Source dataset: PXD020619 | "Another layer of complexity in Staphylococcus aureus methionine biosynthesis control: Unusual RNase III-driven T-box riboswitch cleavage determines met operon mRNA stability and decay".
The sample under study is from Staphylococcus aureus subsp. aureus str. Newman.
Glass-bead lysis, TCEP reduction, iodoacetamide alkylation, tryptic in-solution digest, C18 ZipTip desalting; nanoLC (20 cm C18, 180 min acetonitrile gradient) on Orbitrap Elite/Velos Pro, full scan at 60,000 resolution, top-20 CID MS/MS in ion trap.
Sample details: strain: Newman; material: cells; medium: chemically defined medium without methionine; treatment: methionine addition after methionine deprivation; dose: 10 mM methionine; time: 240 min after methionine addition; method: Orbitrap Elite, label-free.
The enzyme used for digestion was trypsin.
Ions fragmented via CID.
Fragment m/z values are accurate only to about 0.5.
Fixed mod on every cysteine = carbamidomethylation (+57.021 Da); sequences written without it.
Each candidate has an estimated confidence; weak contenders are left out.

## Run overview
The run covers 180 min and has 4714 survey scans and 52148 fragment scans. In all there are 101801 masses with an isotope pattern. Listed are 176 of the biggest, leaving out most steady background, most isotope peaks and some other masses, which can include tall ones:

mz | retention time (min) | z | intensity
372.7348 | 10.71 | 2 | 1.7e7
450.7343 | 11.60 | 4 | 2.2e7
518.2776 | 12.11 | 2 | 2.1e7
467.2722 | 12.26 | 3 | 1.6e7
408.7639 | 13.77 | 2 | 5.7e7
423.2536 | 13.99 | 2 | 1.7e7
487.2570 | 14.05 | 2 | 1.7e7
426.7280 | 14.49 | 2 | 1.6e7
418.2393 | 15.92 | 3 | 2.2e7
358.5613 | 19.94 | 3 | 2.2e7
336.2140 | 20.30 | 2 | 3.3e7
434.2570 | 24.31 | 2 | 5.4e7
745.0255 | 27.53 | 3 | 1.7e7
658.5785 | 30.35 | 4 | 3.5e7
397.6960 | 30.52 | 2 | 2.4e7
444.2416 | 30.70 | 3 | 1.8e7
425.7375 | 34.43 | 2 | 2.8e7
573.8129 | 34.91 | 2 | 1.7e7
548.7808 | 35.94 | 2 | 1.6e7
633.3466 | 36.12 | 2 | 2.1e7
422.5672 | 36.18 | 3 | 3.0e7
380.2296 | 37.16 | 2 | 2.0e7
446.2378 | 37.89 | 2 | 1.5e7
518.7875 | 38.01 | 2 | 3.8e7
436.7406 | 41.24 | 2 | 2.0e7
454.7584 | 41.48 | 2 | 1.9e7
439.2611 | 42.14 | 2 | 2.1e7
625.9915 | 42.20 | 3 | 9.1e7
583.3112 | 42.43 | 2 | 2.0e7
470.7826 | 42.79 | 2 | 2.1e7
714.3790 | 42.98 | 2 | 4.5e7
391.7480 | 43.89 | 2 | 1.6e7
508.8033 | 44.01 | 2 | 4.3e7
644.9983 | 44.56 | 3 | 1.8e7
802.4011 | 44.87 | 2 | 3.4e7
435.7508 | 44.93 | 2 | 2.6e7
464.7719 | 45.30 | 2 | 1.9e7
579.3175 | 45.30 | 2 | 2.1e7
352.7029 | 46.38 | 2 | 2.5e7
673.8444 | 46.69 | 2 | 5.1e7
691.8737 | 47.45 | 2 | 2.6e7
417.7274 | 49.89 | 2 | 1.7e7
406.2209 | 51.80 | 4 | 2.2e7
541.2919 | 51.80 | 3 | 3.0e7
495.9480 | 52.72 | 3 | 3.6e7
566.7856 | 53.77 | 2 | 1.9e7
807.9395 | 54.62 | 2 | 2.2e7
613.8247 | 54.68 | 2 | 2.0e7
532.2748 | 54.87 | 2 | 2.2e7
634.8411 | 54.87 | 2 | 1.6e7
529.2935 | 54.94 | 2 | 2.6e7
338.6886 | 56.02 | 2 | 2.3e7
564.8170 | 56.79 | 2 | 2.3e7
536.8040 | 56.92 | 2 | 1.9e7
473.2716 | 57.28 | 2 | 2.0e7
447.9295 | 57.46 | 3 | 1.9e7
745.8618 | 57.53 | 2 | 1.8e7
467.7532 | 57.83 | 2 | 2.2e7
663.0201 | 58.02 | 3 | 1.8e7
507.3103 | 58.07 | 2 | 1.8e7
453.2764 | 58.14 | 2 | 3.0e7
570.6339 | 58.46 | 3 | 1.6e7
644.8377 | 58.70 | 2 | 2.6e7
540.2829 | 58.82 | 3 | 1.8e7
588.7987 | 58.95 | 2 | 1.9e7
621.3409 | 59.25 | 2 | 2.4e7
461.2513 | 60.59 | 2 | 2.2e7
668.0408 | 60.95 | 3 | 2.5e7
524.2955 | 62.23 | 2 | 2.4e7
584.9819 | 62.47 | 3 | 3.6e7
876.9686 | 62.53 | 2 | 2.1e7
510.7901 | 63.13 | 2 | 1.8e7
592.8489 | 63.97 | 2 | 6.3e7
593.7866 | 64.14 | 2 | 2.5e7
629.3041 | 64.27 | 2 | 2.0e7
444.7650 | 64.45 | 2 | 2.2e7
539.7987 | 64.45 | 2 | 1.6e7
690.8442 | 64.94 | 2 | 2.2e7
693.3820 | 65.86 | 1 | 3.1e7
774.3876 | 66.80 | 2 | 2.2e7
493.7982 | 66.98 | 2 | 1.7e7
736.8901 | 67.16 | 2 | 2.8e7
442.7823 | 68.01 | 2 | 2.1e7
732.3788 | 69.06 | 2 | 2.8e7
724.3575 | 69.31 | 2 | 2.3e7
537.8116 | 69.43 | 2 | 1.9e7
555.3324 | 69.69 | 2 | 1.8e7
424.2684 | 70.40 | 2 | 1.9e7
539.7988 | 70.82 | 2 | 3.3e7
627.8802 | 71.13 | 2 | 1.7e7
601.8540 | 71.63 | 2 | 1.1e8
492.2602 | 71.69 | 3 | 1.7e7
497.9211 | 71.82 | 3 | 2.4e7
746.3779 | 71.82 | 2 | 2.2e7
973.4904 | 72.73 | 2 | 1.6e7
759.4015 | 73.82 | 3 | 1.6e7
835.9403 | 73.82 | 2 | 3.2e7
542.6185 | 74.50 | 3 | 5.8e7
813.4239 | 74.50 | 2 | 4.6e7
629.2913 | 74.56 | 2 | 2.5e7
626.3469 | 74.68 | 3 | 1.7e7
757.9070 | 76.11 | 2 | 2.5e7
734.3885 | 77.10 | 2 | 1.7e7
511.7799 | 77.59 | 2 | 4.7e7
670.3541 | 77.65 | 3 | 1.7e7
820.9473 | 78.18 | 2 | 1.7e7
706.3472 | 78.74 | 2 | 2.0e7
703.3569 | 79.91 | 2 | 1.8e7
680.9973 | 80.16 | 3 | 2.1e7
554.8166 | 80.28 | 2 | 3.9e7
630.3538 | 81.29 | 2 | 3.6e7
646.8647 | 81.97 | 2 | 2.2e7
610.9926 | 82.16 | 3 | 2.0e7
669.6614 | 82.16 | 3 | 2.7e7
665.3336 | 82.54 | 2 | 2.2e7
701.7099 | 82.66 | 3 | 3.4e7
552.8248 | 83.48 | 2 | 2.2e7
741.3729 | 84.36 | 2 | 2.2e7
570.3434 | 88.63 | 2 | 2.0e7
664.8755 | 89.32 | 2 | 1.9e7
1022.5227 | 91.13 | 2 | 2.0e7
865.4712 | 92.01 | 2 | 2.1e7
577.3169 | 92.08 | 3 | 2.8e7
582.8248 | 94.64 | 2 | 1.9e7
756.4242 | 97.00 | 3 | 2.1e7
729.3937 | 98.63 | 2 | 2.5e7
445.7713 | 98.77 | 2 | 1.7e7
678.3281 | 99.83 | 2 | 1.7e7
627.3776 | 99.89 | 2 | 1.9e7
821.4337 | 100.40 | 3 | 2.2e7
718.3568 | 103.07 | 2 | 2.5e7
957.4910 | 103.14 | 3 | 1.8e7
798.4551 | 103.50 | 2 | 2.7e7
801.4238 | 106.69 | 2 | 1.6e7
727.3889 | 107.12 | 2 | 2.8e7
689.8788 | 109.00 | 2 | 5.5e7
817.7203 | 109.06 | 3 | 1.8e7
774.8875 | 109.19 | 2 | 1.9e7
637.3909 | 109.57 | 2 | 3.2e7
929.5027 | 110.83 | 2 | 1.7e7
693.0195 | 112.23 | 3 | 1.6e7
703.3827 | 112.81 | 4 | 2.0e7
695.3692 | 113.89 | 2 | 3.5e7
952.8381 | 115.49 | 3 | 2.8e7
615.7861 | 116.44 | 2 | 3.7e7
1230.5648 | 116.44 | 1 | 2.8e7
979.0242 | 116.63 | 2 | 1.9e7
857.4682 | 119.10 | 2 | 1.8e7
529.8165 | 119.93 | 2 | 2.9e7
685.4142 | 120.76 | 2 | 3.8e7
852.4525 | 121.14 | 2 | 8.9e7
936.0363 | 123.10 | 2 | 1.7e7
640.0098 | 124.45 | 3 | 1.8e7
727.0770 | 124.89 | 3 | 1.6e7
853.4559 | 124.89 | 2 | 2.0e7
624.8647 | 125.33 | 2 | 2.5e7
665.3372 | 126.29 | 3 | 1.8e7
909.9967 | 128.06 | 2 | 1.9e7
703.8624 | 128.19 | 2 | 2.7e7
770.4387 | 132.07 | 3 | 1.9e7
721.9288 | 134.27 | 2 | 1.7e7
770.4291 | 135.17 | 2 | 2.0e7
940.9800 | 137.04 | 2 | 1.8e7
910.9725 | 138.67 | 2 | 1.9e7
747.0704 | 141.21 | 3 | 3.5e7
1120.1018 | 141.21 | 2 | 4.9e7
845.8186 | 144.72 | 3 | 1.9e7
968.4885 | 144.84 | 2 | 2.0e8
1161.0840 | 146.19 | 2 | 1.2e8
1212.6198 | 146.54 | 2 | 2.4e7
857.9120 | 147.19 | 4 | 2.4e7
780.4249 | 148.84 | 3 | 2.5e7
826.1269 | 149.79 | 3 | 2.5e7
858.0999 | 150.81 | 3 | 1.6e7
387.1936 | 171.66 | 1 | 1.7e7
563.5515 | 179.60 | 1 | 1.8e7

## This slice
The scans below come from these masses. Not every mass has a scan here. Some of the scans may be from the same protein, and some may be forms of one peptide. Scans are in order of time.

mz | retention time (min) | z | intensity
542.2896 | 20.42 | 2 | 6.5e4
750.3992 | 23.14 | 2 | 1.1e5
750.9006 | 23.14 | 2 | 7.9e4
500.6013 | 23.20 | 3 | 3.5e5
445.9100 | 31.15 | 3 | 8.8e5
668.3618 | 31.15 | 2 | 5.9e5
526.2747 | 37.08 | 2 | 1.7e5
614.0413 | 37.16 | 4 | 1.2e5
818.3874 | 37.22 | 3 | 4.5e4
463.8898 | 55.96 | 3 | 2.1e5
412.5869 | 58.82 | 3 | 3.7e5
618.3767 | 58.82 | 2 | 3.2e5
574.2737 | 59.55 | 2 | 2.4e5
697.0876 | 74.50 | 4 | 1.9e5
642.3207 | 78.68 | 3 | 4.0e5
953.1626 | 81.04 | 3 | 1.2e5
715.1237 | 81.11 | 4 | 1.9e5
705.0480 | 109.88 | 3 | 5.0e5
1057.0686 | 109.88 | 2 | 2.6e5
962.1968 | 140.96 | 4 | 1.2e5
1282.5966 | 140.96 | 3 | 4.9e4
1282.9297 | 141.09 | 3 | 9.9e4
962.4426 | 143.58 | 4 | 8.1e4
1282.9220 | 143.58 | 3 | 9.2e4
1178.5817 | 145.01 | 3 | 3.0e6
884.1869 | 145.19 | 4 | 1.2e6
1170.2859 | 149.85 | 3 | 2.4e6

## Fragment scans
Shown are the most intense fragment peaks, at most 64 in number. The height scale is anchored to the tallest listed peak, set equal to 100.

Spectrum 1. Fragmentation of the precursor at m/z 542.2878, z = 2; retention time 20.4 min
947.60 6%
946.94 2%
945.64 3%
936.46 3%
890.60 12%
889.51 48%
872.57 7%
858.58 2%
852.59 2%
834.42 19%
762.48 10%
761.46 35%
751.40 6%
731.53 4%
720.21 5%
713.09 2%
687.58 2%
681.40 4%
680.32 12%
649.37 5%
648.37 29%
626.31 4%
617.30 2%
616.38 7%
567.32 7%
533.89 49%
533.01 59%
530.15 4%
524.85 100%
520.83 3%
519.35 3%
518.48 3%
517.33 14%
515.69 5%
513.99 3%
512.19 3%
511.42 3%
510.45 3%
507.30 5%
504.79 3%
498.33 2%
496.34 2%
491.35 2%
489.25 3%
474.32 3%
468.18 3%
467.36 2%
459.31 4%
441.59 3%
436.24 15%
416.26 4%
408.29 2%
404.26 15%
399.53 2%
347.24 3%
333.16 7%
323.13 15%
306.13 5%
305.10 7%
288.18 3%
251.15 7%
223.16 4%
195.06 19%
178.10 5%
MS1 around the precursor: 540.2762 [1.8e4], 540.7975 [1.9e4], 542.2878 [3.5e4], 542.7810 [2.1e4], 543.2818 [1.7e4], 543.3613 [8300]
Peak assignments: y3 +TGR at 333.16, y4 +A at 404.26, y5 +I at 517.33, y6 +M at 648.37, y7 +I at 761.46, y8 +Q at 889.51, b2 +GH at 195.06, b3 +Q at 323.13, b4 +I at 436.24, b5 +M at 567.32, b6 +I at 680.32, b7 +A at 751.40, b8 +T at 852.59, y8-NH3 at 872.57, b3-H2O at 305.10, b8-H2O at 834.42, a4 at 408.29, parent-H2O++ at 533.01, y5 M+1 at 518.48, y6 M+1 at 649.37, b6 M+1 at 681.40, y7 M+1 at 762.48, y8 M+1 at 890.60
Sequence: GHQIMIATGR (0.99)
Protein: Uncharacterized protein (NWMN_0842, A0A0H3K7S4)

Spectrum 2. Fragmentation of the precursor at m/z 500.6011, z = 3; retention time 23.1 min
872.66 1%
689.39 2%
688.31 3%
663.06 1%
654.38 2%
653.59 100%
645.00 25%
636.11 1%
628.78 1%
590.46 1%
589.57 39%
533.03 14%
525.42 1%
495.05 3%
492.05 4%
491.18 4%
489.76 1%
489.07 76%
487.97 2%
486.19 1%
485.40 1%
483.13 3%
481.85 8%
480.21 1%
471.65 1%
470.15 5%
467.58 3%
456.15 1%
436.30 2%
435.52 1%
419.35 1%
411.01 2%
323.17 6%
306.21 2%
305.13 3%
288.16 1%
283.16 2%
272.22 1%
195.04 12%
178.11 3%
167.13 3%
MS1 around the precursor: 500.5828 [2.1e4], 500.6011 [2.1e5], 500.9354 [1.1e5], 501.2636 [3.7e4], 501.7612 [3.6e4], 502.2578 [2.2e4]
Against scan 1, this peptide measures about 416.22 Da heavier. The peaks in common include scan 1's b2, b3 and b4.
Peak assignments: y8++ at 467.58, y9++ +M at 533.03, y10++ +I at 589.57, y11++ +Q at 653.59, y12+++ +H at 481.85, b2 +GH at 195.04, b3 +Q at 323.17, b4 +I at 436.30, b3-H2O at 305.13, a2 at 167.13
Sequence: GHQIMIATGRPYR (0.99)
Protein: Uncharacterized protein (NWMN_0842, A0A0H3K7S4)

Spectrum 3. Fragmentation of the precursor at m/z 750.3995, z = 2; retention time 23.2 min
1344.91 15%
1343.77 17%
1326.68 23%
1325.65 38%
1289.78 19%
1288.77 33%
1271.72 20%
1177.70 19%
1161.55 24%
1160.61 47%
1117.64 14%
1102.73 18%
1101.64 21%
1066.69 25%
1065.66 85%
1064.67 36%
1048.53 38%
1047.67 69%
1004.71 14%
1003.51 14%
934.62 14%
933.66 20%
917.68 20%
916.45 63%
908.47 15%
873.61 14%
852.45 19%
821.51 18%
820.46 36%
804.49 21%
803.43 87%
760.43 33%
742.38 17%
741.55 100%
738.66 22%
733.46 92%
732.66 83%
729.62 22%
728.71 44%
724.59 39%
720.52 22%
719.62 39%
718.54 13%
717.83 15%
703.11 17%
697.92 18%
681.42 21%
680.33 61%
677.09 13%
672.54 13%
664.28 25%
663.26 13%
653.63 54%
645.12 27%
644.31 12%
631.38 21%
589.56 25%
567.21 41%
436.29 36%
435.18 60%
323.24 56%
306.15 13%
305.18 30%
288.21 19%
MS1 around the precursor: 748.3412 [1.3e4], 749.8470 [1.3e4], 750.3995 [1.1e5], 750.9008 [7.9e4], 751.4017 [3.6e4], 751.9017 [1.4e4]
Same neutral mass as scan 2, at another charge and at about the same time. Shared peaks include scan 2's b3, y10++ and y11++.
Peak assignments: y3 +PYR at 435.18, y7 at 820.46, y8 +I at 933.66, y9 +M at 1064.67, y10 +I at 1177.70, y10++ at 589.56, y11++ +Q at 653.63, b3 +GHQ at 323.24, b5 +IM at 567.21, b6 +I at 680.33, b8 +AT at 852.45, b10 +GR at 1065.66, b12 +PY at 1325.65, y5-NH3 at 631.38, b3-H2O at 305.18, b7-H2O at 733.46, b6-NH3 or b12++ at 663.26, parent-H2O++ at 741.55, b6 M+1 at 681.42, y7 M+1 at 821.51, y8 M+1 at 934.62, b10 M+1 at 1066.69, b12 M+1 at 1326.68
Sequence: GHQIMIATGRPYR (0.99)
Protein: Uncharacterized protein (NWMN_0842, A0A0H3K7S4)

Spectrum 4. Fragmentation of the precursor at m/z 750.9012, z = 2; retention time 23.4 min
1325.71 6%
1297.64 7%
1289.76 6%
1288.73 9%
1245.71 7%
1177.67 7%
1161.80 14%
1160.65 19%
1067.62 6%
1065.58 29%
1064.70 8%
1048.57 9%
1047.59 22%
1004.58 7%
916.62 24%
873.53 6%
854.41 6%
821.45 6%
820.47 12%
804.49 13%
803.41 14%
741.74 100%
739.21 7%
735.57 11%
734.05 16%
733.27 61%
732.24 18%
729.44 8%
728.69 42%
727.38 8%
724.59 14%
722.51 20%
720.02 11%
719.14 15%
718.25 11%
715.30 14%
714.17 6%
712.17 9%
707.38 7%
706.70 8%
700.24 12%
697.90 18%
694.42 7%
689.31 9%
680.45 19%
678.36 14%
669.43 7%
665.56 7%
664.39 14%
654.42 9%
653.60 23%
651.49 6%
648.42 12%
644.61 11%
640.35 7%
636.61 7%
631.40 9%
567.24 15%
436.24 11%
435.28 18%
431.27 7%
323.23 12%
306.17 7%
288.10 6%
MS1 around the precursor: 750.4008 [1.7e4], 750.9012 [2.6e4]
Peak assignments: y3 +PYR at 435.28, y5 +GR at 648.42, y7 +AT at 820.47, y9 +MI at 1064.70, y10 +I at 1177.67, y11++ +Q at 653.60, b3 +GHQ at 323.23, b4 +I at 436.24, b5 +M at 567.24, b6 +I at 680.45, b10 at 1065.58, b12 +PY at 1325.71, y5-NH3 at 631.40, y7-NH3 at 803.41, y10-NH3 at 1160.65, y11-NH3 at 1288.73, b3-NH3 at 306.17, b7-H2O at 733.27, a12 at 1297.64, b10-H2O or y9-NH3 at 1047.59, parent-H2O++ at 741.74, y7 M+1 at 821.45, y10-NH3 M+1 at 1161.80, y11-NH3 M+1 at 1289.76
Sequence: GHQIMIATGRPYR as its M+1 isotope (0.99)
Protein: Uncharacterized protein (NWMN_0842, A0A0H3K7S4)

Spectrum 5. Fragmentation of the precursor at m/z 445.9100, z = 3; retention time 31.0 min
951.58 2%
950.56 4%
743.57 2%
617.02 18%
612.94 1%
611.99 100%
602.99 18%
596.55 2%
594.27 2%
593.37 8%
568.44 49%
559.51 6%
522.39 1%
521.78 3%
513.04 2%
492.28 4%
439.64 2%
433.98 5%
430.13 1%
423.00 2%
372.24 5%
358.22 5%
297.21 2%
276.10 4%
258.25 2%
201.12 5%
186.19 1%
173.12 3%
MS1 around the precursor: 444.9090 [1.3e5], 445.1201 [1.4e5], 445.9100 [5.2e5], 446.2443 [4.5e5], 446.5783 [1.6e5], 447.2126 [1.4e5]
Peak assignments: y2 +EK at 276.10, y4 +SE at 492.28, y5 +T at 593.37, y5++ at 297.21, y8 +PLF at 950.56, y10++ +GK at 568.44, y11++ +S at 611.99, b2 +IS at 201.12, b6 at 596.55, b7 +F at 743.57, b7++ at 372.24, y10-H2O++ at 559.51, y11-H2O++ at 602.99, b10-H2O++ at 521.78, a2 at 173.12, y5 M+1 at 594.27, y8 M+1 at 951.58
Sequence: ISGKPLFTSEEK (0.99)
Protein: Peptide methionine sulfoxide reductase MsrB (msrB, A6QGX4)

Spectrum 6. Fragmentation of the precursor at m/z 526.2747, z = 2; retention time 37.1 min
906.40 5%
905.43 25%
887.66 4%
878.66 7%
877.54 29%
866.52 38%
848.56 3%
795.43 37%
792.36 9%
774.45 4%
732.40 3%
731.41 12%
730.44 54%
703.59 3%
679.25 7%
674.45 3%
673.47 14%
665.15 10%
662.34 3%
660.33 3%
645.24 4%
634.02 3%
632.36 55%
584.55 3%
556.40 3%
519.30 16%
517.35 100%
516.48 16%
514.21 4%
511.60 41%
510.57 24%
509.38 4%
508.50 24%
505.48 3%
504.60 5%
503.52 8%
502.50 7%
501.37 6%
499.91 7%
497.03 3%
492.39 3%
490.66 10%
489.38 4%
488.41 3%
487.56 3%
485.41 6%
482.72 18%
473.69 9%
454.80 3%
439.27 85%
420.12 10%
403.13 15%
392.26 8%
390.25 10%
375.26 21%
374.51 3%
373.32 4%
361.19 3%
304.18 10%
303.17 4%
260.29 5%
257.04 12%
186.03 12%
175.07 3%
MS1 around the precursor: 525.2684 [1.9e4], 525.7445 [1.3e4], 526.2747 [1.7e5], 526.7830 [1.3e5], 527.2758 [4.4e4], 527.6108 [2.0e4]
Peak assignments: y3 +VGK at 303.17, y4 +S at 390.25, y5 +E at 519.30, y6 +L at 632.36, y7 +Y at 795.43, y8 +A at 866.52, y9++ +N at 490.66, b2 +AN at 186.03, b3 +A at 257.04, b4 +Y at 420.12, b6 +LE at 662.34, b9 +SVG at 905.43, b4-NH3 at 403.13, b6-NH3 at 645.24, a4 at 392.26, parent-H2O++ at 517.35, b9 M+1 at 906.40
Sequence: ANAYLESVGK (0.99)
Protein: Uracil-DNA glycosylase (ung, A6QEN4)

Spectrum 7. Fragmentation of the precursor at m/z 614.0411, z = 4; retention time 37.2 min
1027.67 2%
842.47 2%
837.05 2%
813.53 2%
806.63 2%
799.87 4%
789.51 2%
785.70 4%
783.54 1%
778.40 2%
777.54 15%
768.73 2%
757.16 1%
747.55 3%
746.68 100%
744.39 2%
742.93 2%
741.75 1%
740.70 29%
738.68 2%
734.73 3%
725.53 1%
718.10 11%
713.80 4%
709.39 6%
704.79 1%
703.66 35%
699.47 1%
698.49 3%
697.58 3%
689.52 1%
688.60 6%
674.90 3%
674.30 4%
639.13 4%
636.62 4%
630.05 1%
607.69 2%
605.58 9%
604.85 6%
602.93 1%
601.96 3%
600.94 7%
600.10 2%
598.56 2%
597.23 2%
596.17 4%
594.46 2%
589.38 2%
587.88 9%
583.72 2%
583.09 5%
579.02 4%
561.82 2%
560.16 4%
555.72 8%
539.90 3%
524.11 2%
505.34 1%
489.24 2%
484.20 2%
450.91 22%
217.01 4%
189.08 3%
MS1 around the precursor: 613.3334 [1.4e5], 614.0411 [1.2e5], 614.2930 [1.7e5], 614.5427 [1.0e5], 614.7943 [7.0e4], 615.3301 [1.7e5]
Peak assignments: y5 at 489.24, y9++ at 450.91, y13++ at 688.60, b2 +SE at 217.01, b10++ at 539.90, b14++ at 777.54, y16-H2O+++ at 555.72, a2 at 189.08, y20+++ or b20+++ at 703.66, y21-H2O+++ or y21-NH3+++ at 740.70, y21+++ or y7 at 746.68
Sequence: SEESNSHLGHVFNDGPKESGGLR (0.99)
Protein: Peptide methionine sulfoxide reductase MsrB (msrB, A6QGX4)

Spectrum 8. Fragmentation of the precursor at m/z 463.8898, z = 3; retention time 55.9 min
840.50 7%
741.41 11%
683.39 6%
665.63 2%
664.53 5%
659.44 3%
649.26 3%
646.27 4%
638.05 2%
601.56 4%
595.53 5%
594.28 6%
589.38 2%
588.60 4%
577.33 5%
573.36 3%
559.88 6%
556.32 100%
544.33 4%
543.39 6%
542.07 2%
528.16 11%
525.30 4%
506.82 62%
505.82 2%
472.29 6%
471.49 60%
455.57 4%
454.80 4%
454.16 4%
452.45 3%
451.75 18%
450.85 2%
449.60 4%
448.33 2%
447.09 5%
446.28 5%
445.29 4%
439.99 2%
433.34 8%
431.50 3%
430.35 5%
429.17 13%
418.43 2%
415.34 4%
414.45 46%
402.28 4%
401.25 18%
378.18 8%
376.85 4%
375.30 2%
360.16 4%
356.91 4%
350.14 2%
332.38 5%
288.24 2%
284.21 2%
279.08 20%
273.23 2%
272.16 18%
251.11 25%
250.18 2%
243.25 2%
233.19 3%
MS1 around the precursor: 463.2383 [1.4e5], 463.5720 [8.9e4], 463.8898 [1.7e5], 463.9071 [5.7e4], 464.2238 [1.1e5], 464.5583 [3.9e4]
Peak assignments: y2 +PR at 272.16, y7++ at 433.34, y8++ +F at 506.82, y9++ +V at 556.32, b2 +DY at 279.08, b3 +V at 378.18, b4 +F at 525.30, a2 at 251.11, a3 at 350.14
Sequence: DYVFINNHDPR (0.99)
Protein: Uncharacterized protein (NWMN_0842, A0A0H3K7S4)

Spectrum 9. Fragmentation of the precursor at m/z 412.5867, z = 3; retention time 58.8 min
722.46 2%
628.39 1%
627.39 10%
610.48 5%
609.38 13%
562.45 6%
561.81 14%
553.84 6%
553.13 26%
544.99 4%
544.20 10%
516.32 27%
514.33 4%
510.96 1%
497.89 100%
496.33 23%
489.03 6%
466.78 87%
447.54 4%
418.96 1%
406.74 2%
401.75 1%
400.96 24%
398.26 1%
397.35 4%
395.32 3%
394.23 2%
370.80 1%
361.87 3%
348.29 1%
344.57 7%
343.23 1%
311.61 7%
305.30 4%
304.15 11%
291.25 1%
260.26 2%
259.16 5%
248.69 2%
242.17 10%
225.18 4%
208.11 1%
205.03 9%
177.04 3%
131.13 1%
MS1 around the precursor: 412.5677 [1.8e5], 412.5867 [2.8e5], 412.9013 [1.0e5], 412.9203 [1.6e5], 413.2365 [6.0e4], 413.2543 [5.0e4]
Peak assignments: y3 +HLK at 397.35, y4 +V at 496.33, y8++ at 447.54, y9++ +T at 497.89, y10++ +Q at 561.81, b2 +IQ at 242.17, b5 +TGN at 514.33, b6 +L at 627.39, b2-NH3 at 225.18, y5 or b6-H2O at 609.38, y3 M+1 at 398.26, b6 M+1 at 628.39
Sequence: IQTGNLLVHLK (0.99)
Protein: Uncharacterized protein (NWMN_0842, A0A0H3K7S4)

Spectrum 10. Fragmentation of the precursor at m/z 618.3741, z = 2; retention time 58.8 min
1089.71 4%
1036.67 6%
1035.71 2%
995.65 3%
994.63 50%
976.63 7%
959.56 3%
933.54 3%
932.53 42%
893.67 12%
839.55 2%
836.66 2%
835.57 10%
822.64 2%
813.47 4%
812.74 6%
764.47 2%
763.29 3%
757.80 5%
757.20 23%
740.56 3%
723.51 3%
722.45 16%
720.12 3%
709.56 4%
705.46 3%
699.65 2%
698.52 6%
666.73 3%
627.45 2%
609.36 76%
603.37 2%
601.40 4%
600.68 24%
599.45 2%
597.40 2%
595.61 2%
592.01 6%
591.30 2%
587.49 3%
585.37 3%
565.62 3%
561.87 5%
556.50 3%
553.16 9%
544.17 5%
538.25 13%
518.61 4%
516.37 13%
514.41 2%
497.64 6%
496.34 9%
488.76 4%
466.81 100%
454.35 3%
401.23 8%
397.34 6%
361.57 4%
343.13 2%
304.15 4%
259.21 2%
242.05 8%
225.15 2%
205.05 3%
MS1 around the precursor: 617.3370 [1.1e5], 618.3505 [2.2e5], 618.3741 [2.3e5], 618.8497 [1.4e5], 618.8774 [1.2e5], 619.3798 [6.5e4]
Same neutral mass as scan 9, in a different charge state and at about the same time. Recurring here: scan 9's b5, b6, y3 and y4.
Peak assignments: y3 +HLK at 397.34, y4 +V at 496.34, y8 at 893.67, y9 +T at 994.63, b3 +IQT at 343.13, b5 +GN at 514.41, b6 +L at 627.45, b7 +L at 740.56, b8 +V at 839.55, b10 +HL at 1089.71, y6-NH3 at 705.46, y10-H2O++ at 553.16, b2-NH3 at 225.15, b8-NH3 at 822.64, b9-NH3 at 959.56, y6 or b7-H2O at 722.45, y9 M+1 at 995.65
Sequence: IQTGNLLVHLK (0.90)
Protein: Uncharacterized protein (NWMN_0842, A0A0H3K7S4)

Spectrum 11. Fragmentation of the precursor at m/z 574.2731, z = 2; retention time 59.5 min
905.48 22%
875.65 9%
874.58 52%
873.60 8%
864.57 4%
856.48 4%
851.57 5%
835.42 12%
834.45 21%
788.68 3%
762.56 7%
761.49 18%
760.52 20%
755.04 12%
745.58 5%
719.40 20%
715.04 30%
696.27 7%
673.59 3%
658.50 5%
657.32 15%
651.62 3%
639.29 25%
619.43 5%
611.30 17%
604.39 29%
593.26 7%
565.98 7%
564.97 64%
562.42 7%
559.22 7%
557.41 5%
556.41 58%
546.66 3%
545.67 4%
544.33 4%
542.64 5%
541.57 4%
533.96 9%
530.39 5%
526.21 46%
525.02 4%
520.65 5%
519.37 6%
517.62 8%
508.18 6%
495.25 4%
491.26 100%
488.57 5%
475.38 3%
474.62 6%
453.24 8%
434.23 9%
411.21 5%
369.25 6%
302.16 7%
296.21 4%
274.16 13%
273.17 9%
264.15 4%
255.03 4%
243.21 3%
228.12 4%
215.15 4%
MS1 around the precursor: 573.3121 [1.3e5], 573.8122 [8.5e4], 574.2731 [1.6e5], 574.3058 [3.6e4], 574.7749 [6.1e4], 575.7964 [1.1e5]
Peak assignments: y2 +VR at 274.16, y3 +C at 434.23, y4 +G at 491.26, y5 +I at 604.39, y6 +D at 719.40, y7 +D at 834.45, y8 +A at 905.48, y8++ at 453.24, b2 +EL at 243.21, b5 +ADD at 544.33, b6 +I at 657.32, b8 +GC at 874.58, b3-H2O at 296.21, b4-H2O at 411.21, b5-H2O at 526.21, b6-H2O at 639.29, b7-H2O at 696.27, b8-H2O at 856.48, a2 at 215.15, parent-H2O++ at 564.97, b6 M+1 at 658.50, y7 M+1 at 835.42, b8 M+1 at 875.65
Sequence: ELADDIGCVR (0.99)
Protein: Uracil-DNA glycosylase (ung, A6QEN4)

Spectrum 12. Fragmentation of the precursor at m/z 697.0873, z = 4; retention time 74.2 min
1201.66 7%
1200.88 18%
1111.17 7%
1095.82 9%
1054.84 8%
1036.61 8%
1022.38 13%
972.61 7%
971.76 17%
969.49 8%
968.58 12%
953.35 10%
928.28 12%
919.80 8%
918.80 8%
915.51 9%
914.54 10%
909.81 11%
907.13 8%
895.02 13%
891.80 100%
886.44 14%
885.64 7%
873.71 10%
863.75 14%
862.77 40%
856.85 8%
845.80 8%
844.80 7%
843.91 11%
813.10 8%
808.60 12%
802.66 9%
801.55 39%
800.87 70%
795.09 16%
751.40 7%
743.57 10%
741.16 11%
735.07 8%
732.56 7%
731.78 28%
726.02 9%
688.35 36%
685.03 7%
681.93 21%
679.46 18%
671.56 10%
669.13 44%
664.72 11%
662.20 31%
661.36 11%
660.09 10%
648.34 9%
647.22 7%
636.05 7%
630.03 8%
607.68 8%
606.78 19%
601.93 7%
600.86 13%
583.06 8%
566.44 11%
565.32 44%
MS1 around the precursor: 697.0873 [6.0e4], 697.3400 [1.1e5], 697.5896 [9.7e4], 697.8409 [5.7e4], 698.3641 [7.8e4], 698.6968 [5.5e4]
Peak assignments: y5 at 565.32, y6 +W at 751.40, y7 +G at 808.60, y8 +C at 968.58, y12++ at 735.07, y15++ +EEK at 928.28, y16++ +S at 971.76, y16+++ at 648.34, y17++ +T at 1022.38, y18++ +F at 1095.82, y20++ +PL at 1200.88, y20+++ at 800.87, y22+++ +GK at 862.77, y23+++ +S at 891.80, b7 at 743.57, b14++ at 801.55, b16++ +SE at 909.81, b19++ +CGW at 1111.17, b9-NH3 at 914.54, y5 M+1 at 566.44, y8 M+1 at 969.49
Sequence: ISGKPLFTSEEKFHSECGWPSFSK (0.99)
Protein: Peptide methionine sulfoxide reductase MsrB (msrB, A6QGX4)

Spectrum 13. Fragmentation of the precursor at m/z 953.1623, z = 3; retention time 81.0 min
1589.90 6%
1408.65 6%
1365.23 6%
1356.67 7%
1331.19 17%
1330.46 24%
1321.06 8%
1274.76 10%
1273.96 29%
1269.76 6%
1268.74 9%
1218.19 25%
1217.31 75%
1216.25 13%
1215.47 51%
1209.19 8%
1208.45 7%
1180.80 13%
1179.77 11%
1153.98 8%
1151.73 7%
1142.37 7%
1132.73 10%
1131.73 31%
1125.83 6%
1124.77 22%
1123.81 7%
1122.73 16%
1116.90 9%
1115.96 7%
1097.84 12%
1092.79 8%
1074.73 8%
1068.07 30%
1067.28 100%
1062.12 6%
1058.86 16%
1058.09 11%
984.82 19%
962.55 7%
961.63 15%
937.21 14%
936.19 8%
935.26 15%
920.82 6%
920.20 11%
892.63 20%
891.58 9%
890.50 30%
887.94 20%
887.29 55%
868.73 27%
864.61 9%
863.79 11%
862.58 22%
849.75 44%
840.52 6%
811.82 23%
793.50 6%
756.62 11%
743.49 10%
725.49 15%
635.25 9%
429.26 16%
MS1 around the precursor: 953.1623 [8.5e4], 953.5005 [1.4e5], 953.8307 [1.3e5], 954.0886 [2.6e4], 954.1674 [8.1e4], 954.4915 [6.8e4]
Peak assignments: y4 at 429.26, y7 +SVQ at 743.49, y8 +F at 890.50, y9 +A at 961.63, y10 +L at 1074.73, y11 +G at 1131.73, y12 +H at 1268.74, y17++ at 868.73, y18++ +H at 937.21, y20++ +PY at 1067.28, y21++ +D at 1124.77, y23++ +GQ at 1217.31, y23+++ at 811.82, y24++ +L at 1273.96, y24+++ at 849.75, y25++ +I at 1330.46, y25+++ at 887.29, y26+++ +V at 920.20, b10 at 1122.73, b15 at 1589.90, b17++ +HG at 892.63, b19++ +LA at 984.82, b23++ at 1215.47, b21-H2O++ at 1092.79, b22-H2O++ at 1142.37, b7 or y7-H2O at 725.49, b20++ or y20-H2O++ at 1058.09, b11 or y22-H2O++ at 1179.77, y8 M+1 at 891.58, y9 M+1 at 962.55, b10 M+1 at 1123.81, y11 M+1 at 1132.73, y12 M+1 at 1269.76
Sequence: VVILGQDPYHGPNQAHGLAFSVQPNAK (0.99)
Protein: Uracil-DNA glycosylase (ung, A6QEN4)

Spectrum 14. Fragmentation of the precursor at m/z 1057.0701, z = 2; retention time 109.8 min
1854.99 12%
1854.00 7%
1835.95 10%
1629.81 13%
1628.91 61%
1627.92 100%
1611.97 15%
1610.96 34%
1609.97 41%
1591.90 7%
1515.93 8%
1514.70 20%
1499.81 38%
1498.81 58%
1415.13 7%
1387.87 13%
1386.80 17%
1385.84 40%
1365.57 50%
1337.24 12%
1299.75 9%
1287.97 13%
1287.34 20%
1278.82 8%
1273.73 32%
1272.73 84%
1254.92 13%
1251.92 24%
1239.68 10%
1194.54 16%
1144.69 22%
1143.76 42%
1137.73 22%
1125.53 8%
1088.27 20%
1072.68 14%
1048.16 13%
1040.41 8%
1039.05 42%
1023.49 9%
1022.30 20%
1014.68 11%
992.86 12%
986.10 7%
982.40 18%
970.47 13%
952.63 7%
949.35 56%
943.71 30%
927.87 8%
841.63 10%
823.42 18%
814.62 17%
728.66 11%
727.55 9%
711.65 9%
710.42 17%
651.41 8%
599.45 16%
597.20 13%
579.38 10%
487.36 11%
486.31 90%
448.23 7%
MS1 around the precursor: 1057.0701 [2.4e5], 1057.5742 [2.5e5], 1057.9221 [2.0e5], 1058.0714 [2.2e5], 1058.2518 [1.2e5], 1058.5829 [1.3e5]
Peak assignments: y4 at 486.31, y5 +I at 599.45, y6 +K at 727.55, y7 +S at 814.62, y8 +E at 943.71, y9 +E at 1072.68, y10 +A at 1143.76, y11 +E at 1272.73, y12 +I at 1385.84, y13 +L at 1498.81, y17++ at 949.35, y18++ +S at 992.86, b7 at 728.66, b8 +I at 841.63, b9 +E at 970.47, b12 +AEE at 1299.75, b14 +SK at 1514.70, b15 +I at 1627.92, b17 +PE at 1854.00, y10-H2O at 1125.53, b6-H2O at 597.20, b8-H2O at 823.42, b9-H2O at 952.63, b15-H2O at 1609.97, b17-H2O at 1835.95, b7-H2O or y6-NH3 at 710.42, parent-H2O++ at 1048.16, y4 M+1 at 487.36, y10 M+1 at 1144.69, y11 M+1 at 1273.73, y13 M+1 at 1499.81, b15-H2O M+1 at 1610.96, b15 M+1 at 1628.91
Sequence: ESPTSILIEAEESKIPEIK (0.99)
Protein: Uncharacterized protein (NWMN_0842, A0A0H3K7S4)

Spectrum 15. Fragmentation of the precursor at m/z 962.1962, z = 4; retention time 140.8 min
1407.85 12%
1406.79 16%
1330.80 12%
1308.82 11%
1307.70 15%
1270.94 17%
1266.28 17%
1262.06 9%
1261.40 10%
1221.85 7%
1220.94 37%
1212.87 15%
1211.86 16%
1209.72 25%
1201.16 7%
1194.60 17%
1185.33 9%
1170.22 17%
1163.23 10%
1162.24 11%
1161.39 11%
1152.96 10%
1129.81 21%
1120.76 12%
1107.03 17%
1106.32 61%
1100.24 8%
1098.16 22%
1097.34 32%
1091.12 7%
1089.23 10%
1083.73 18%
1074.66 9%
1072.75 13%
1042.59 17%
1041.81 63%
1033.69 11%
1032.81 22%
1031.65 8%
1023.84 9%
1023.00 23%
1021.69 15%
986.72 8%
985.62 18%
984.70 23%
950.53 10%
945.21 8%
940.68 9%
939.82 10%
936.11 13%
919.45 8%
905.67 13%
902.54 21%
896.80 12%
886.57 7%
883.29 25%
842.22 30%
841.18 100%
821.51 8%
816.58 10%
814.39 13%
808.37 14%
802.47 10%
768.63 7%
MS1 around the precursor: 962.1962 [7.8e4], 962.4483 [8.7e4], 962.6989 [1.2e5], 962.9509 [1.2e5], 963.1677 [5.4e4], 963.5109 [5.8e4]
Peak assignments: y6 at 802.47, y13++ at 841.18, y16++ +GTE at 984.70, y17++ +N at 1041.81, y18++ +E at 1106.32, y19++ +Q at 1170.22, y20++ +T at 1220.94, b8 at 902.54, b9 +E at 1031.65, b10 +Y at 1194.60, b11 +I at 1307.70, b12 +V at 1406.79, b15++ +TQE at 883.29, b19++ at 1083.73, b11 M+1 at 1308.82, b12 M+1 at 1407.85
Sequence: DKSELTDIEYIVTQENGTEPPFMNEYWNHFAK (0.99)
Protein: Peptide methionine sulfoxide reductase MsrB (msrB, A6QGX4)

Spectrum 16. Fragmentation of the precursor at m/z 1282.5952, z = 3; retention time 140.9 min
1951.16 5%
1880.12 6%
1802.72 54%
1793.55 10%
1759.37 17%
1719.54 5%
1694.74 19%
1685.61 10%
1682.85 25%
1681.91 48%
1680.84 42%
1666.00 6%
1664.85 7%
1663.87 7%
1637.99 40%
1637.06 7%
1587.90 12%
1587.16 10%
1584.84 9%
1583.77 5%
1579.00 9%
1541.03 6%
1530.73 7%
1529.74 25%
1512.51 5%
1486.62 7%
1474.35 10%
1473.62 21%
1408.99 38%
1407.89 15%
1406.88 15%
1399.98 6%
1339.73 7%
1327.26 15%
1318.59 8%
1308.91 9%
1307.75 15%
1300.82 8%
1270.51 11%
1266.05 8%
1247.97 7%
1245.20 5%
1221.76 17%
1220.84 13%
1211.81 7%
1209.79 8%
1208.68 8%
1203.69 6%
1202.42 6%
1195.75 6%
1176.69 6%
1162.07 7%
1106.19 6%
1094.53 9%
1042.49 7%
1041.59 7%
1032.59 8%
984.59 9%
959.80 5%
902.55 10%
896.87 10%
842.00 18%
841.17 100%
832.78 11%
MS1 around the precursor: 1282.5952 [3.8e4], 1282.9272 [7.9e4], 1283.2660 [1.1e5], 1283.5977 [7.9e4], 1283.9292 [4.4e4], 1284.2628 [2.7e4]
Same neutral mass as scan 15, at another charge and at about the same time. Shared peaks include that scan's b8, b11, b12, y13++, y16++, y17++, y18++ and y20++.
Peak assignments: y8 at 1094.53, y9 +N at 1208.68, y10 +M at 1339.73, y11 +F at 1486.62, y12 +P at 1583.77, y13 +P at 1680.84, y13++ at 841.17, y16++ +GTE at 984.59, y17++ +N at 1041.59, y18++ +E at 1106.19, y20++ +TQ at 1220.84, y21++ +V at 1270.51, y26++ at 1587.16, b8 at 902.55, b11 +EYI at 1307.75, b12 +V at 1406.88, y17-H2O++ at 1032.59, y20-H2O++ at 1211.81, b10-H2O at 1176.69, b22-H2O++ at 1245.20, b11 M+1 at 1308.91, b12 M+1 at 1407.89, y13 M+1 at 1681.91
Sequence: DKSELTDIEYIVTQENGTEPPFMNEYWNHFAK (0.90)
Protein: Peptide methionine sulfoxide reductase MsrB (msrB, A6QGX4)

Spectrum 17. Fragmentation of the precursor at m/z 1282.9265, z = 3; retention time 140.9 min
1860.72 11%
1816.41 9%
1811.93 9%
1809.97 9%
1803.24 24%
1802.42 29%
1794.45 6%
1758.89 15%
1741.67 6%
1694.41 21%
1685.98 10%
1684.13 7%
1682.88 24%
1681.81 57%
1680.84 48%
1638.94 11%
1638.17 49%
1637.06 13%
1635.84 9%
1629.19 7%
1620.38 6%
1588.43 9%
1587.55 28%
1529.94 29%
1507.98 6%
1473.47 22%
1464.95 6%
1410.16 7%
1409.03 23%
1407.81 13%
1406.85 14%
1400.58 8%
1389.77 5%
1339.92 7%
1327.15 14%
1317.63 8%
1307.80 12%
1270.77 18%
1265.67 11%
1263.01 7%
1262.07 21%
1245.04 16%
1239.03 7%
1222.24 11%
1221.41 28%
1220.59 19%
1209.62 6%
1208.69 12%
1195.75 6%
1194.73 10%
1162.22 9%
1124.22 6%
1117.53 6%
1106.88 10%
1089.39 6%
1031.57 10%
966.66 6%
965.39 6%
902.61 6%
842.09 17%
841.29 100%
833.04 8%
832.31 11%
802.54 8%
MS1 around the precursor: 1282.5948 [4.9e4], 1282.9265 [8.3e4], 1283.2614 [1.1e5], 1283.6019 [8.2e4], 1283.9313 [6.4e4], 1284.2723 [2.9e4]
Compared with scan 16, the neutral mass is about 0.99 Da heavier. Recurring here: scan 16's b11, b12, y9, y10, y13, y13++, y21++ and y26++.
Peak assignments: y6 at 802.54, y7 +Y at 965.39, y9 +NE at 1208.69, y10 +M at 1339.92, y13 +PPF at 1680.84, y13++ at 841.29, y14 +E at 1809.97, y18++ at 1106.88, y20++ +TQ at 1221.41, y21++ +V at 1270.77, y22++ +I at 1327.15, y23++ +Y at 1409.03, y24++ +E at 1473.47, y25++ +I at 1529.94, y26++ +D at 1587.55, y27++ +T at 1638.17, y28++ +L at 1694.41, y29++ +E at 1758.89, y30++ +S at 1802.42, y31+++ +K at 1245.04, b8 at 902.61, b9 +E at 1031.57, b10 +Y at 1194.73, b11 +I at 1307.80, b12 +V at 1406.85, b13 +T at 1507.98, b14 +Q at 1635.84, b12-NH3 at 1389.77, b10 M+1 at 1195.75, y9 M+1 at 1209.62, b12 M+1 at 1407.81, y13 M+1 at 1681.81
Sequence: DKSELTDIEYIVTQEN[Deamidated]GTEPPFMNEYWNHFAK (0.55); alternatively DKSELTDIEYIVTQENGTEPPFMN[Deamidated]EYWNHFAK (0.15)
Positional isomers that this scan does not fully resolve.
Protein: Peptide methionine sulfoxide reductase MsrB (msrB, A6QGX4), if the peptide is right

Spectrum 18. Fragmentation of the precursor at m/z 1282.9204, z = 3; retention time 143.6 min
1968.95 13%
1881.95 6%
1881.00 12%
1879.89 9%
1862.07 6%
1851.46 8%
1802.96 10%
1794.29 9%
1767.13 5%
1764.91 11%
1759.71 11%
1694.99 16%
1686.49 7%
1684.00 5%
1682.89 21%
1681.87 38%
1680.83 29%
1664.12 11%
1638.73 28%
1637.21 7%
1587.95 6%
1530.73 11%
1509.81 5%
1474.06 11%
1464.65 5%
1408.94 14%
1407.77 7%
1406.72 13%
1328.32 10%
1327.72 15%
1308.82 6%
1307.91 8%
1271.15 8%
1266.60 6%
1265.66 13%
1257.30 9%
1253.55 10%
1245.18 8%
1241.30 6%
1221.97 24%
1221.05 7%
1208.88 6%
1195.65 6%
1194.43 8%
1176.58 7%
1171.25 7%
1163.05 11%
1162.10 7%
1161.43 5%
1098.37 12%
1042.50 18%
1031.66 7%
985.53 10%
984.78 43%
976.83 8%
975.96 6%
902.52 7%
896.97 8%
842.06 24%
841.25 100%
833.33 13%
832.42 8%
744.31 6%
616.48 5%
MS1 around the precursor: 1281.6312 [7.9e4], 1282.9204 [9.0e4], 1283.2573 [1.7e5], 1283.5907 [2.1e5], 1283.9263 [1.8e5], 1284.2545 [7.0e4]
Compared with scan 16, this peptide measures about 0.98 Da heavier. The peaks in common include that scan's b8, b11, b12, y13, y13++, y16++ and y20++.
Peak assignments: y5 at 616.48, y13 at 1680.83, y13++ at 841.25, y16++ +GTE at 984.78, y20++ at 1221.05, y23++ +YIV at 1408.94, b8 at 902.52, b9 +E at 1031.66, b10 +Y at 1194.43, b11 +I at 1307.91, b12 +V at 1406.72, b15 +TQE at 1764.91, b16 +N[Deamidated] at 1879.89, b10-H2O at 1176.58, b11 M+1 at 1308.82, b12 M+1 at 1407.77, y13 M+1 at 1681.87, b16 M+1 at 1881.00
Sequence: DKSELTDIEYIVTQEN[Deamidated]GTEPPFMNEYWNHFAK (0.70); alternatively DKSELTDIEYIVTQENGTEPPFMN[Deamidated]EYWNHFAK (0.10); alternatively DKSELTDIEYIVTQENGTEPPFMNEYWN[Deamidated]HFAK (0.05)
Positional isomers that this scan does not fully resolve.
Protein: Peptide methionine sulfoxide reductase MsrB (msrB, A6QGX4)

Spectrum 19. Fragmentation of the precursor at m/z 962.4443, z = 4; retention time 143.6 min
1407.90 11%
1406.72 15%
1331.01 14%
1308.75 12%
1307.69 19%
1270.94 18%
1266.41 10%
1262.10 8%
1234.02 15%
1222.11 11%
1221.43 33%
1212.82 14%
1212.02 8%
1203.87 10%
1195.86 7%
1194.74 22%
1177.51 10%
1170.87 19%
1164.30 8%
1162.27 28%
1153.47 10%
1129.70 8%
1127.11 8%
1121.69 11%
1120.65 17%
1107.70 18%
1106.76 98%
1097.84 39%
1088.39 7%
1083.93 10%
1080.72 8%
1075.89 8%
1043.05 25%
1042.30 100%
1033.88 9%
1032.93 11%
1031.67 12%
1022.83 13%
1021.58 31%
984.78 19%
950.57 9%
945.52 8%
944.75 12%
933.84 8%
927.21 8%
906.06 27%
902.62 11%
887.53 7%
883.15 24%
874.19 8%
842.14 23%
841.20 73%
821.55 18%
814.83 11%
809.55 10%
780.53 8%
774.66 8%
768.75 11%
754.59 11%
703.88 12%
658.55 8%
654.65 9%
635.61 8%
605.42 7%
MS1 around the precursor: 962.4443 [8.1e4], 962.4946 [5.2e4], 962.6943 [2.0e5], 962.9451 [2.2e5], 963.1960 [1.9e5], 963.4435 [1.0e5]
Peak assignments: y9++ at 605.42, y14++ at 906.06, y17++ +NGT at 1042.30, y18++ +E at 1106.76, y19++ +Q at 1170.87, y20++ +T at 1221.43, y21++ +V at 1270.94, b8 at 902.62, b9 +E at 1031.67, b10 +Y at 1194.74, b11 +I at 1307.69, b11++ at 654.65, b12 +V at 1406.72, b12++ at 703.88, b13++ +T at 754.59, b15++ +QE at 883.15, b19++ at 1083.93, b10-NH3 at 1177.51, b10 M+1 at 1195.86, b11 M+1 at 1308.75, b12 M+1 at 1407.90
Sequence: DKSELTDIEYIVTQENGTEPPFMN[Deamidated]EYWNHFAK (0.30); alternatively DKSELTDIEYIVTQENGTEPPFMNEYWN[Deamidated]HFAK (0.30); alternatively DKSELTDIEYIVTQEN[Deamidated]GTEPPFMNEYWNHFAK (0.25)
Positional isomers that this scan does not fully resolve.
Protein: Peptide methionine sulfoxide reductase MsrB (msrB, A6QGX4)

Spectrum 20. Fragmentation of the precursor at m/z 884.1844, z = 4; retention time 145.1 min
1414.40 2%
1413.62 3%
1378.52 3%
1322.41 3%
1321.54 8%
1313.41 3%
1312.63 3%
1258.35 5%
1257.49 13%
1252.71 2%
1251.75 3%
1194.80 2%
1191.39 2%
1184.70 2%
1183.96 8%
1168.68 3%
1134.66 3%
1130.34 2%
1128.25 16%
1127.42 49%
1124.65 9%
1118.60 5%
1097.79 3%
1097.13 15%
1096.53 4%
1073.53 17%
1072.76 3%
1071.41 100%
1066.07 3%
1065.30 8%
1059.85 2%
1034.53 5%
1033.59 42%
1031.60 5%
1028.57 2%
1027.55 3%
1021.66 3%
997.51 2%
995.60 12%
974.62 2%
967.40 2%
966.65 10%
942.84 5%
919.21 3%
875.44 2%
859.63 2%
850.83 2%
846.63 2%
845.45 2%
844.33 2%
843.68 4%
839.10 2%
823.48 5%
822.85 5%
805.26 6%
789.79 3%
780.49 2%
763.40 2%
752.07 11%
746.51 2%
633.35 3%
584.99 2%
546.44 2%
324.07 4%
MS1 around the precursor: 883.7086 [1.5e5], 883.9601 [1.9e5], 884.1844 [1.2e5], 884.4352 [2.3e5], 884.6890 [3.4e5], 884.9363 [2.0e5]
Peak assignments: y5 at 633.35, y6 +I at 746.51, y9 +GDL at 1031.60, y11 +GY at 1251.75, y19++ at 1127.42, y19+++ at 752.07, y21++ +FI at 1257.49, y25+++ at 966.65, y26+++ +S at 995.60, y27+++ +N at 1033.59, b2 +YC at 324.07, b10 at 1168.68, b12 +IP at 1378.52, y11 M+1 at 1252.71
Sequence: YCINSAAIQFIPYEKLEELGYGDLISHFDK (0.99)
Protein: Peptide methionine sulfoxide reductase MsrB (msrB, A6QGX4)

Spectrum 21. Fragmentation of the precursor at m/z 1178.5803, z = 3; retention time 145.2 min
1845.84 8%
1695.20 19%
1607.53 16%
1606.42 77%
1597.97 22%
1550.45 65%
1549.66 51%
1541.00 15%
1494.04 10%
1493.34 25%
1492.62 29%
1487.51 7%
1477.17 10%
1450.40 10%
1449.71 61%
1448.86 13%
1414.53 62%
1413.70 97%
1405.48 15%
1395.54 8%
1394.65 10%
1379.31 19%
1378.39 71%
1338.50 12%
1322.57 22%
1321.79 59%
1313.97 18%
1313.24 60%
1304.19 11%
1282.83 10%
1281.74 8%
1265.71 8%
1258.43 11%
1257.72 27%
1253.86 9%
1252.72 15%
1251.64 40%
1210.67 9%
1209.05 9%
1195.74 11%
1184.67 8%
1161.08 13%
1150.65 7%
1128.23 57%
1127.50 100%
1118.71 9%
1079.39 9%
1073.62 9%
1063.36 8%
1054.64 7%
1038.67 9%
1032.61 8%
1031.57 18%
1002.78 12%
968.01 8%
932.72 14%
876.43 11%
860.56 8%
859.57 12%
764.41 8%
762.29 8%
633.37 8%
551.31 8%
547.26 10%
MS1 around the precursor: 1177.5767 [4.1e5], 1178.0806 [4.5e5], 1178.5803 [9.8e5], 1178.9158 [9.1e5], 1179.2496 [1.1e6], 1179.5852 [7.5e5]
Same neutral mass as scan 20, at another charge and at about the same time. The peaks in common include scan 20's y5, y9, y11 and y19++.
Peak assignments: y5 at 633.37, y9 at 1031.57, y11 +GY at 1251.64, y16++ at 932.72, y19++ +PYE at 1127.50, y24++ at 1413.70, y25++ +A at 1448.86, y26++ +S at 1492.62, y27++ +N at 1549.66, b4 at 551.31, b11 at 1281.74, b23++ at 1338.50, b24++ +L at 1394.65, y16-H2O at 1845.84, b7-H2O at 762.29, b8-NH3 at 876.43, y7 or y15-H2O++ at 859.57, y9 M+1 at 1032.61, y11 M+1 at 1252.72
Sequence: YCINSAAIQFIPYEKLEELGYGDLISHFDK (0.90)
Protein: Peptide methionine sulfoxide reductase MsrB (msrB, A6QGX4)

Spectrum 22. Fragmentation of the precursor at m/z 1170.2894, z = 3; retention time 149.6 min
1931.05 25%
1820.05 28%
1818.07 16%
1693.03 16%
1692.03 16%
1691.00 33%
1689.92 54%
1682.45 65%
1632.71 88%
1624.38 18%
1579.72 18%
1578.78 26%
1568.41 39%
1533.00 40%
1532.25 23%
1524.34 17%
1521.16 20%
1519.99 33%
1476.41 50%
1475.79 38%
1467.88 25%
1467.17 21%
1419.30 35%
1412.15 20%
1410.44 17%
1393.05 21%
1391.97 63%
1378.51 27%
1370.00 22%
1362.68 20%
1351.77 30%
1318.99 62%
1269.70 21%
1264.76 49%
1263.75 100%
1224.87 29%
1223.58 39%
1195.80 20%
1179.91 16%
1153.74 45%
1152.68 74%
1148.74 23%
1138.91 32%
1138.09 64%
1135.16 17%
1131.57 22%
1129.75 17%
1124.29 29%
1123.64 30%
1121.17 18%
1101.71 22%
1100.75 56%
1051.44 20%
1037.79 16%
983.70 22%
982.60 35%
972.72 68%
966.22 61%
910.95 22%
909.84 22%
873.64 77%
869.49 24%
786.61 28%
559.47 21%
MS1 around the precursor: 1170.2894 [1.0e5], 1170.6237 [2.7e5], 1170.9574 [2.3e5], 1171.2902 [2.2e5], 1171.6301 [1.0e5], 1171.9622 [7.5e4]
Peak assignments: y5 at 559.47, y7 +NI at 786.61, y8 +S at 873.64, y9 +V at 972.72, y10 +Q at 1100.75, y11 +Y at 1263.75, y12 +Q at 1391.97, y13 +Q at 1519.99, y15 +GL at 1689.92, y16 +Q at 1818.07, y16++ at 909.84, y17 +I at 1931.05, y17++ at 966.22, y25++ at 1378.51, b7 at 869.49, b8 +L at 982.60, b10 +GI at 1152.68, b11 +A at 1223.58, b12 +Q at 1351.77, b14 +NI at 1578.78, b16 +IQ at 1820.05, b16++ at 910.95, b20++ at 1123.64, b23++ +YQV at 1318.99, b24++ +S at 1362.68, b25++ +N at 1419.30, b26++ +I at 1475.79, b27++ +I at 1532.25, b29++ +AE at 1632.71, b25-H2O++ at 1410.44, b8 M+1 at 983.70, y10 M+1 at 1101.71, b10 M+1 at 1153.74, y11 M+1 at 1264.76, y12 M+1 at 1393.05, y13 M+1 at 1521.16, b14 M+1 at 1579.72, y15 M+1 at 1691.00
Sequence: TCHEILDLGIAQNIIQGLQQYQVSNIIAEVK (0.99)
Protein: Uncharacterized protein (NWMN_0842, A0A0H3K7S4)

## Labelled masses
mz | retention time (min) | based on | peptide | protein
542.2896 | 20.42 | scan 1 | GHQIMIATGR | Uncharacterized protein (A0A0H3K7S4)
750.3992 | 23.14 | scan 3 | GHQIMIATGRPYR | Uncharacterized protein (A0A0H3K7S4)
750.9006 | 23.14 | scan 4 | GHQIMIATGRPYR as its M+1 isotope | Uncharacterized protein (A0A0H3K7S4)
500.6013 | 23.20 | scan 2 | GHQIMIATGRPYR | Uncharacterized protein (A0A0H3K7S4)
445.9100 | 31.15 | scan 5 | ISGKPLFTSEEK | msrB
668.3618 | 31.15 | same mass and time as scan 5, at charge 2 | ISGKPLFTSEEK | msrB
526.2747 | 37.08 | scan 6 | ANAYLESVGK | ung
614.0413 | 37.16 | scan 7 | SEESNSHLGHVFNDGPKESGGLR | msrB
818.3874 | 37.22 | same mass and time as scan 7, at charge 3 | SEESNSHLGHVFNDGPKESGGLR | msrB
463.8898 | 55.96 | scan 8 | DYVFINNHDPR | Uncharacterized protein (A0A0H3K7S4)
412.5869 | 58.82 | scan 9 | IQTGNLLVHLK | Uncharacterized protein (A0A0H3K7S4)
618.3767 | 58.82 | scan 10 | IQTGNLLVHLK | Uncharacterized protein (A0A0H3K7S4)
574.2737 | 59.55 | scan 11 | ELADDIGCVR | ung
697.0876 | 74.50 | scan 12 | ISGKPLFTSEEKFHSECGWPSFSK | msrB
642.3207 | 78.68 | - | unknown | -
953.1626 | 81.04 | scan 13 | VVILGQDPYHGPNQAHGLAFSVQPNAK | ung
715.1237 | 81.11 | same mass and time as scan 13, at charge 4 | VVILGQDPYHGPNQAHGLAFSVQPNAK | ung
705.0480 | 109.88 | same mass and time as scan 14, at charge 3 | ESPTSILIEAEESKIPEIK | Uncharacterized protein (A0A0H3K7S4)
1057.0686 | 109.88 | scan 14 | ESPTSILIEAEESKIPEIK | Uncharacterized protein (A0A0H3K7S4)
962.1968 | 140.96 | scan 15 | DKSELTDIEYIVTQENGTEPPFMNEYWNHFAK | msrB
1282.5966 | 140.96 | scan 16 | DKSELTDIEYIVTQENGTEPPFMNEYWNHFAK | msrB
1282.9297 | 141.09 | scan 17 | DKSELTDIEYIVTQEN[Deamidated]GTEPPFMNEYWNHFAK (uncertain) | msrB, if the peptide is right
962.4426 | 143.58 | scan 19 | DKSELTDIEYIVTQENGTEPPFMN[Deamidated]EYWNHFAK (site uncertain) | msrB
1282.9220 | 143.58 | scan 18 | DKSELTDIEYIVTQEN[Deamidated]GTEPPFMNEYWNHFAK (site uncertain) | msrB
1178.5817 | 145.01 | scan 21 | YCINSAAIQFIPYEKLEELGYGDLISHFDK | msrB
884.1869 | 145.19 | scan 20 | YCINSAAIQFIPYEKLEELGYGDLISHFDK | msrB
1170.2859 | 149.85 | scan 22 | TCHEILDLGIAQNIIQGLQQYQVSNIIAEVK | Uncharacterized protein (A0A0H3K7S4)

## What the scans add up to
- Scans 1, 2, 3, 4, 8, 9, 10, 14 and 22: 6 peptides of Uncharacterized protein (NWMN_0842, A0A0H3K7S4). These scans cover residues 36-48, 81-122 and 134-163 of its 274 residues.
- Scans 5, 7, 12, 15, 16, 18, 19, 20 and 21: 5 peptides of Peptide methionine sulfoxide reductase MsrB (msrB, A6QGX4). These scans cover residues 5-36, 43-66 and 90-142 of its 142 residues. Scan 17 may belong here too.
- Scans 6, 11 and 13: 3 peptides of Uracil-DNA glycosylase (ung, A6QEN4). These scans cover residues 53-79, 90-99 and 199-208 of its 218 residues.